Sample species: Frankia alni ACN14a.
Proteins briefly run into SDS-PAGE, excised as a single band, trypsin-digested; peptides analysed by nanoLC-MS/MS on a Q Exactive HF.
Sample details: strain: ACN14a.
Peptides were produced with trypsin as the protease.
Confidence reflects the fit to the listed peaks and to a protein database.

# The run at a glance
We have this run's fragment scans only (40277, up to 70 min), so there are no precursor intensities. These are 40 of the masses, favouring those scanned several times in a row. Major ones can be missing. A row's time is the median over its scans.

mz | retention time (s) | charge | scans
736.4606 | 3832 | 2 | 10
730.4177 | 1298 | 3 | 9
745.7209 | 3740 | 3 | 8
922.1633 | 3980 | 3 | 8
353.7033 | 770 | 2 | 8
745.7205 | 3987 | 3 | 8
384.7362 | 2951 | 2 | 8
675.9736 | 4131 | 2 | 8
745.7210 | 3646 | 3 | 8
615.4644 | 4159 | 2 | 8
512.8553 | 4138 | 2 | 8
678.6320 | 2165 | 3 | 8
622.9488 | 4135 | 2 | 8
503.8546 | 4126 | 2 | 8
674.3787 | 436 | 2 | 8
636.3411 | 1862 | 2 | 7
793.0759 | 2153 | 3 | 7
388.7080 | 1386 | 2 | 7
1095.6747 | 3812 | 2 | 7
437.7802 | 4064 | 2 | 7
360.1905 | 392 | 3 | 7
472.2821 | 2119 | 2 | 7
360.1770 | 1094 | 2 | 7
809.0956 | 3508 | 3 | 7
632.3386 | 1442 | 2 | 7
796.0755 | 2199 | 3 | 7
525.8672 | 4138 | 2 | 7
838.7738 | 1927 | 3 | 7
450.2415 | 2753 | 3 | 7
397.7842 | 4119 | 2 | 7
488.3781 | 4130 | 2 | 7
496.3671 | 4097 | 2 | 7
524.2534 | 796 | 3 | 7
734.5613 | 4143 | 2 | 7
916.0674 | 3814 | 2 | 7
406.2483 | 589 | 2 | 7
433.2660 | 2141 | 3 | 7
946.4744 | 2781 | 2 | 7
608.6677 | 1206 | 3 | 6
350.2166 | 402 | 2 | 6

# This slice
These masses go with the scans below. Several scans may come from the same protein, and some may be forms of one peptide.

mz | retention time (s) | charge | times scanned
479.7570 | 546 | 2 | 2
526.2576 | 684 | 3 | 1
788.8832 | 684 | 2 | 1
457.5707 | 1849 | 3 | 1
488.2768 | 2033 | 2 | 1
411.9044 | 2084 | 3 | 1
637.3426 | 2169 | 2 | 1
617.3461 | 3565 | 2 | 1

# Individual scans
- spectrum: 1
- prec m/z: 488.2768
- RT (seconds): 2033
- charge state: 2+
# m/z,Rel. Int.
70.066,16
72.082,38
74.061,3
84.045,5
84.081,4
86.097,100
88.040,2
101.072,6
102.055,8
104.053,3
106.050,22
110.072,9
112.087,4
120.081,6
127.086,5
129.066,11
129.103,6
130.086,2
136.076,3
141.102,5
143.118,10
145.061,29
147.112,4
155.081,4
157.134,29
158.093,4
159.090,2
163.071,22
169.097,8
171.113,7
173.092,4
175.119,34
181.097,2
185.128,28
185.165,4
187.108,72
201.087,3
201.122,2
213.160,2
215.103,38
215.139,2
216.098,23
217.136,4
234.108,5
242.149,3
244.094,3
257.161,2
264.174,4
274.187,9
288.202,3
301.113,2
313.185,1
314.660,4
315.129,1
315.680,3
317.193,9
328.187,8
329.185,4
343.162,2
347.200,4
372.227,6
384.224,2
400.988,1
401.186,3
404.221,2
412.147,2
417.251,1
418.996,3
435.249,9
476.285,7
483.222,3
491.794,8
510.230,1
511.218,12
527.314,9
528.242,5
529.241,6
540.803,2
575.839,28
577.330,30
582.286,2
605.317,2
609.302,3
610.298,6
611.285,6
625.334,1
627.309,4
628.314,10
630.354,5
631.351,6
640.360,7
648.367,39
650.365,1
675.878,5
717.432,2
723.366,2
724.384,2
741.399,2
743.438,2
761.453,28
Candidates, best first:
1. DVLATSTIR [0.99]
Protein: DinB-like domain-containing protein (FRAAL4714, Q0RGN2)
Interpreted peaks: imm. L/I 86.097 | a2 187.108 | y6 648.367 | imm. V 72.082 | b2 215.103 | y1 175.119 | y5 577.330 | int. LA-CO 157.134 | y7 761.453 | int. LA 185.128 | b3 328.187 | y4 476.285 | y3-NH3 372.227 | y6-H2O 630.354 | imm. R-NH3 112.087 | int. AT-H2O 155.081 | int. VL-CO 185.165 | y1-NH3 158.093 | int. AT 173.092 | y2 288.202 | y6-H2O^2+ 315.680 | imm. T 74.061 | int. TI 215.139 | a1 88.040 | int. VL 213.160 | y7-H2O 743.438

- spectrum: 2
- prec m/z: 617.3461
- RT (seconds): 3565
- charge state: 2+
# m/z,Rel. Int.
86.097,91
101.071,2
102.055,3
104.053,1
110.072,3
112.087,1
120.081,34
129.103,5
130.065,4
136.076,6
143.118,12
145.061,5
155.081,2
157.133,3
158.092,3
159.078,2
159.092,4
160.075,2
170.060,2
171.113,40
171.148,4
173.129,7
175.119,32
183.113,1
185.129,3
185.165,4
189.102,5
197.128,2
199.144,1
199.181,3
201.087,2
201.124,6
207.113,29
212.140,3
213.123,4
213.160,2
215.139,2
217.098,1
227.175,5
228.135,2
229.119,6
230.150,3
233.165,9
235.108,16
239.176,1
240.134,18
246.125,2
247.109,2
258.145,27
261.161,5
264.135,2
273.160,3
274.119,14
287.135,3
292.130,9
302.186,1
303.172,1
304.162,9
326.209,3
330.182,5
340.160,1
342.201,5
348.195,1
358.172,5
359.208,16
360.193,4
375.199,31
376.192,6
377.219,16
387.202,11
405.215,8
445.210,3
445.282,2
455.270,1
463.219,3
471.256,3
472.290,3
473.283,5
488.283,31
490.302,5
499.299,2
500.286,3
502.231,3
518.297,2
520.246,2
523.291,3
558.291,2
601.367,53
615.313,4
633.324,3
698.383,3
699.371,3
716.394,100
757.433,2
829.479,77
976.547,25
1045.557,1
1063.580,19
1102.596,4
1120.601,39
Candidates, best first:
1. LGSFLDLLAER [0.99]
Protein: Nucleotide pyrophosphatase (FRAAL6035, Q0RD15)
Interpreted peaks: y6 716.394 | imm. L/I 86.097 | y7 829.479 | y5 601.367 | b2 171.113 | y10 1120.601 | imm. F 120.081 | y1 175.119 | y4 488.283 | y3 375.199 | int. SF-CO 207.113 | b3 258.145 | y8 976.547 | y9 1063.580 | b3-H2O 240.134 | int. SF 235.108 | a4 377.219 | int. GSF-H2O 274.119 | a2 143.118 | b4-H2O 387.202 | y2 304.162 | int. GSF 292.130 | int. FL-CO 233.165 | b4 405.215 | int. LD 229.119 | int. LD-CO 201.124 | a5 490.302 | int. SFL-H2O 330.182 | y3-NH3 358.172 | int. GS 145.061 | int. FL 261.161 | int. LDL 342.201 | int. LL 227.175 | y10-H2O 1102.596 | b6-H2O 615.313 | int. LA-CO 157.133 | a3 230.150 | y2-NH3 287.135 | y1-NH3 158.092 | y6-NH3 699.371 | b5-H2O 500.286 | int. LL-CO 199.181 | y9-H2O^2+ 523.291 | b6 633.324 | int. LA 185.129 | imm. E 102.055 | int. SFLD 463.219 | y6-H2O 698.383 | y4-NH3 471.256 | int. AE 201.087 | b5 518.297 | int. SFL 348.195 | imm. R-NH3 112.087 | int. SF-H2O 217.098

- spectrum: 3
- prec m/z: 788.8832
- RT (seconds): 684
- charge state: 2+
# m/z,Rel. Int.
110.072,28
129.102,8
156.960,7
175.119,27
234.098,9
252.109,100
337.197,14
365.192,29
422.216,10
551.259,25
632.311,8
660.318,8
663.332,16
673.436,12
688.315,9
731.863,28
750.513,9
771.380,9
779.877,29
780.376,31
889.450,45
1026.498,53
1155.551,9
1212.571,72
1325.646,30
Candidates, best first:
1. GGHLGEHGSLNAGQSR [0.99]
Protein: Nucleotide pyrophosphatase (FRAAL6035, Q0RD15)
Interpreted peaks: b3 252.109 | y12 1212.571 | y10 1026.498 | y9 889.450 | prec-NH3^2+ 780.376 | y13 1325.646 | prec-H2O^2+ 779.877 | b4 365.192 | y14^2+ 731.863 | imm. H 110.072 | y1 175.119 | b6 551.259 | y13^2+ 663.332 | a4 337.197 | b5 422.216 | y11 1155.551 | b3-H2O 234.098 | b7 688.315 | y6 632.311 | a7 660.318

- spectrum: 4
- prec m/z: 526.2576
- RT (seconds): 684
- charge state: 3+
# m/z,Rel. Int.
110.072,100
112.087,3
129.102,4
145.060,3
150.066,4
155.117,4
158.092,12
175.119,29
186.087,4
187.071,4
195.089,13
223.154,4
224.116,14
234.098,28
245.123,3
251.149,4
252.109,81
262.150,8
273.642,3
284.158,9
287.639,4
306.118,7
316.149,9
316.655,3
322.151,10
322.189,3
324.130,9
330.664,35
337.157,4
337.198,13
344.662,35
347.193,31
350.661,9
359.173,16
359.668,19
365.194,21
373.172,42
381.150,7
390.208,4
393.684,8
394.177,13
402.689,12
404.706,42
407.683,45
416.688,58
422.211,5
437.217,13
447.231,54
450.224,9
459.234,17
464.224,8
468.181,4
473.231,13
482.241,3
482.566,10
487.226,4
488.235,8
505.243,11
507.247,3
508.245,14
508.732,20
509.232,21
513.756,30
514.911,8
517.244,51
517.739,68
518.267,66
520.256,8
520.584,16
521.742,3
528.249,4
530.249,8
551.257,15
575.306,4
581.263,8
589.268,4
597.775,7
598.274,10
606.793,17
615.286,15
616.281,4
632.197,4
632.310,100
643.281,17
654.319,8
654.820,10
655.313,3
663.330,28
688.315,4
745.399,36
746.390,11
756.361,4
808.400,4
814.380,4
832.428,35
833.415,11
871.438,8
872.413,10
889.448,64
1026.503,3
The same neutral mass as scan 3, in a different charge state and at about the same time. The peaks in common include scan 3's b5, b6, b7, y1, y6, y9, y10 and y13^2+.
Candidates, best first:
1. GGHLGEHGSLNAGQSR [0.99]
Protein: Nucleotide pyrophosphatase (FRAAL6035, Q0RD15)
Interpreted peaks: y6 632.310 | imm. H 110.072 | b3 252.109 | y5 518.267 | y9 889.448 | b9^2+ 416.688 | y4 447.231 | b9-H2O^2+ 407.683 | b8^2+ 373.172 | y7 745.399 | y8 832.428 | b7^2+ 344.662 | y10^2+ 513.756 | y1 175.119 | y13^2+ 663.330 | b3-H2O 234.098 | b4 365.194 | y12^2+ 606.793 | prec-NH3^3+ 520.584 | b6 551.257 | y6-NH3 615.286 | y4^2+ 224.116 | int. HLGE 437.217 | b10^2+ 473.231 | int. GH 195.089 | a4 337.198 | y1-NH3 158.092 | y10-NH3^2+ 505.243 | y9-NH3 872.413 | y13-NH3^2+ 654.820 | y12-NH3^2+ 598.274 | int. GEH 324.130 | b11^2+ 530.249 | y13-H2O^2+ 654.319 | y2 262.150 | prec-H2O^3+ 520.256 | b10-H2O^2+ 464.224 | y9-H2O 871.438 | int. GEH-H2O 306.118 | int. GEHG 381.150 | b5 422.211 | b7 688.315 | y3 390.208 | int. NA 186.087 | int. HL 251.149 | int. HL-CO 223.154 | int. GE 187.071 | y2-NH3 245.123 | int. GS 145.060 | y6^2+ 316.655 | y15^3+ 507.247 | imm. R-NH3 112.087 | y10 1026.503 | b11-NH3^2+ 521.742

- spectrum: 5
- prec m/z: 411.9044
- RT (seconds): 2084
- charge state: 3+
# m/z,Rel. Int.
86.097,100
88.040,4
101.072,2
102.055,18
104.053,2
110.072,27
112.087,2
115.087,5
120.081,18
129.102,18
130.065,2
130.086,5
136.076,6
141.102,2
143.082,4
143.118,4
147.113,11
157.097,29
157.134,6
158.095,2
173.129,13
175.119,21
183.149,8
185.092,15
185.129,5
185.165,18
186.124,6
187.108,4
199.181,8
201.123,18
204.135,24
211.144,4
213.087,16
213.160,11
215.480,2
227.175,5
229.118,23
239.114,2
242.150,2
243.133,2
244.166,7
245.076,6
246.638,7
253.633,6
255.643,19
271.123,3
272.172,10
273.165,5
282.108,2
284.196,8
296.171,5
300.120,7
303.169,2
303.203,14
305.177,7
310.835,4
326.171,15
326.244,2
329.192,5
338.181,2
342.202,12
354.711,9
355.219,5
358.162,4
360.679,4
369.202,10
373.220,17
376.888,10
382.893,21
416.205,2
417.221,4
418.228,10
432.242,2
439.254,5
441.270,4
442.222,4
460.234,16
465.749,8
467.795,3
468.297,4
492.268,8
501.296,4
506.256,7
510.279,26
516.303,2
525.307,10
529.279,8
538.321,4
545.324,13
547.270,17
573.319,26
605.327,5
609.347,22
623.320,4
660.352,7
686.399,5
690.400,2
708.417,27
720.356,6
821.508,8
Candidates, best first:
1. SPDLIVVHTPR [0.99]
Protein: Nucleotide pyrophosphatase (FRAAL6035, Q0RD15)
Interpreted peaks: imm. L/I 86.097 | a2 157.097 | imm. H 110.072 | y6 708.417 | y4 510.279 | y5 609.347 | y1 175.119 | y10^3+ 382.893 | y4^2+ 255.643 | y3 373.220 | b2 185.092 | int. PDL 326.171 | int. DLI 342.202 | y9^2+ 525.307 | y2 272.172 | y6^2+ 354.711 | y4-H2O 492.268 | y5^2+ 305.177 | y4-H2O^2+ 246.638 | b3 300.120 | y5-H2O^2+ 296.171 | int. PDLI 439.254 | int. DLIV 441.270 | int. PDLIV 538.321 | imm. D 88.040 | y8^2+ isotope 468.297 | y8^2+ 467.795 | imm. R-NH3 112.087 | int. LIV 326.244 | b3-H2O 282.108 | y1-NH3 158.095 | y6-H2O 690.400 | y9-H2O^2+ 516.303 | int. VHT 338.181
Further peaks fit a co-eluting peptide: MRATLLEDVGK (3+), giving y1 147.113 | y2 204.135 | y3 303.203 | y4 418.228 | b4 460.234 | y5 547.270 | b5 573.319 | y6 660.352 | b6 686.399

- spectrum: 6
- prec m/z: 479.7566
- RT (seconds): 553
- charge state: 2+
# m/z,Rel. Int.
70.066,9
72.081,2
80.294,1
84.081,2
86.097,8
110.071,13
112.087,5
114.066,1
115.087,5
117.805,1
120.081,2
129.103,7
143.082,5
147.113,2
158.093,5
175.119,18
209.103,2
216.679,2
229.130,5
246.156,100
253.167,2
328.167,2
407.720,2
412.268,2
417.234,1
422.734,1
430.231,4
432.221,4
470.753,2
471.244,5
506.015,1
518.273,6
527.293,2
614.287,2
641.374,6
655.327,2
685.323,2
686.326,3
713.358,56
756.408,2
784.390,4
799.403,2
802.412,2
Candidates, best first:
1. AALRDADAR [0.99]
Protein: Nucleotide pyrophosphatase (FRAAL6035, Q0RD15)
Interpreted peaks: y2 246.156 | b7 713.358 | y1 175.119 | imm. L/I 86.097 | y1-NH3 158.093 | b2 143.082 | a2 115.087 | imm. R-NH3 112.087 | prec-NH3^2+ 471.244 | y2-NH3 229.130 | y4 432.221 | b8 784.390 | y6-NH3 686.326 | b4 412.268 | b5 527.293 | y7-NH3 799.403 | prec-H2O^2+ 470.753

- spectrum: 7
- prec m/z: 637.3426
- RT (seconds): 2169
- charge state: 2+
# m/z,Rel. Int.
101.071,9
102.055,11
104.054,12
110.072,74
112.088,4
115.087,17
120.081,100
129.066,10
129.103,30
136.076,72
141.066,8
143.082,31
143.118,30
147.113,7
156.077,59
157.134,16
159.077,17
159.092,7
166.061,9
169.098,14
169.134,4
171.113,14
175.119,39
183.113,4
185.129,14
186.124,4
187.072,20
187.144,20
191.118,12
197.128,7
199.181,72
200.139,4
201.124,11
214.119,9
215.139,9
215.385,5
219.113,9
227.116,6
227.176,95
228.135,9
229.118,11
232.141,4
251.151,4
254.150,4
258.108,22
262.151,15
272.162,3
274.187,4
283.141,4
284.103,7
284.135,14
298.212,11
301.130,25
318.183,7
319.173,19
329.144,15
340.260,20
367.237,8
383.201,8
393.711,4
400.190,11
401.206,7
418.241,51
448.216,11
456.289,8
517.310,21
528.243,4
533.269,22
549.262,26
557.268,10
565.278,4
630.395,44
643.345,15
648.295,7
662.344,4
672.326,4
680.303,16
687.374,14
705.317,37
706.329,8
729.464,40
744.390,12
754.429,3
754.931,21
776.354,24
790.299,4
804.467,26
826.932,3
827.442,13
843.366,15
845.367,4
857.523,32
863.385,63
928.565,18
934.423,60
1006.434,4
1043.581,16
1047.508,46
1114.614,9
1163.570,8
Candidates, best first:
1. ILLASAGDDGSVR [0.99]
Protein: Uncharacterized protein (FRAAL6340, Q0RC65)
Interpreted peaks: b2 227.176 | a2 199.181 | y9 863.385 | y10 934.423 | y4 418.241 | y11 1047.508 | y1 175.119 | y7 705.317 | y8 776.354 | y5 533.269 | b3 340.260 | int. LLA 298.212 | y6 648.295 | imm. R-NH3 112.088 | int. LAS-H2O 254.150 | y2 274.187 | int. LAS 272.162

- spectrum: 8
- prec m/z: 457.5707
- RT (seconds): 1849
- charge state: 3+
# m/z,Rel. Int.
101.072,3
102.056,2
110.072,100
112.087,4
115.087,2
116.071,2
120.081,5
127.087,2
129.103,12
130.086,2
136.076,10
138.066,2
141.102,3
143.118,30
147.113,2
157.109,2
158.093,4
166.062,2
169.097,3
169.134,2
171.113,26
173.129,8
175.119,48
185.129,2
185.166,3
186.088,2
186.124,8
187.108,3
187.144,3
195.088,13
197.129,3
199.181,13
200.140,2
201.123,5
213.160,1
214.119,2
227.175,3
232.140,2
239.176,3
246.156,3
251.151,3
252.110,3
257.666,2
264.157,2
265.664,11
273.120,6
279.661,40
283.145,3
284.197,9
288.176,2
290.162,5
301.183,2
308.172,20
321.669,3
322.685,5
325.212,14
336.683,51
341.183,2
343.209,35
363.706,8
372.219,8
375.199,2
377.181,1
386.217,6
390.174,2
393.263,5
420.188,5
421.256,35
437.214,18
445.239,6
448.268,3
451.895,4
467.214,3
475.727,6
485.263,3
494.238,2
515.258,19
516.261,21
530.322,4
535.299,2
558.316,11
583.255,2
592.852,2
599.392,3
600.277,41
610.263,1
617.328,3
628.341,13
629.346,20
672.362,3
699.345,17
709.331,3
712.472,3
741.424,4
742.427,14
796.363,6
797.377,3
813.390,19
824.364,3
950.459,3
Candidates, best first:
1. HGILHNVYFDR [0.99]
Protein: Nucleotide pyrophosphatase (FRAAL6035, Q0RD15)
Interpreted peaks: imm. H 110.072 | b6^2+ 336.683 | y1 175.119 | y4 600.277 | b5^2+ 279.661 | b4 421.256 | b3 308.172 | y6 813.390 | y3 437.214 | y5 699.345 | int. IL-CO 199.181 | b2 195.088 | b5 558.316 | imm. Y 136.076 | int. NV-CO 186.124 | y2-NH3 273.120 | b7^2+ 386.217 | y7^2+ 475.727 | y6-NH3 796.363 | imm. F 120.081 | y3-NH3 420.188 | a4 393.263 | b3-H2O 290.162 | prec-NH3^3+ 451.895 | a5 530.322 | y1-NH3 158.093 | imm. R-NH3 112.087 | b6 672.362 | int. HN 252.110 | y7-NH3^2+ 467.214 | int. IL 227.175 | y10^2+ 617.328 | int. LH 251.151 | y4-NH3 583.255 | int. NV 214.119 | y1-H2O 157.109 | int. NVY 377.181
Further peaks fit a co-eluting peptide: AVIIGDPAR (2+), giving b2 171.113 | y2 246.156 | b3 284.197 | y3 343.209 | y5 515.258 | y6 628.341 | y7 741.424

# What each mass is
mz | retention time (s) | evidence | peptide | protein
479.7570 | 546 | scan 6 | AALRDADAR | Nucleotide pyrophosphatase (Q0RD15)
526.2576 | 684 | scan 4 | GGHLGEHGSLNAGQSR | Nucleotide pyrophosphatase (Q0RD15)
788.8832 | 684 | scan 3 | GGHLGEHGSLNAGQSR | Nucleotide pyrophosphatase (Q0RD15)
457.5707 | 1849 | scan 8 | HGILHNVYFDR | Nucleotide pyrophosphatase (Q0RD15)
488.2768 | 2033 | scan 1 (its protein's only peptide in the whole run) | DVLATSTIR | DinB-like domain-containing protein (Q0RGN2) (rests on one peptide)
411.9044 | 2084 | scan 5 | SPDLIVVHTPR | Nucleotide pyrophosphatase (Q0RD15)
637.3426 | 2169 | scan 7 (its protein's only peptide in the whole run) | ILLASAGDDGSVR | Uncharacterized protein (Q0RC65) (rests on one peptide)
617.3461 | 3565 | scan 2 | LGSFLDLLAER | Nucleotide pyrophosphatase (Q0RD15)

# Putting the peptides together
- Scans 2, 3, 4, 5, 6 and 8: 5 peptides of Nucleotide pyrophosphatase (FRAAL6035, Q0RD15). These scans cover residues 147-157, 164-179, 298-308 and 455-474 of its 542 residues.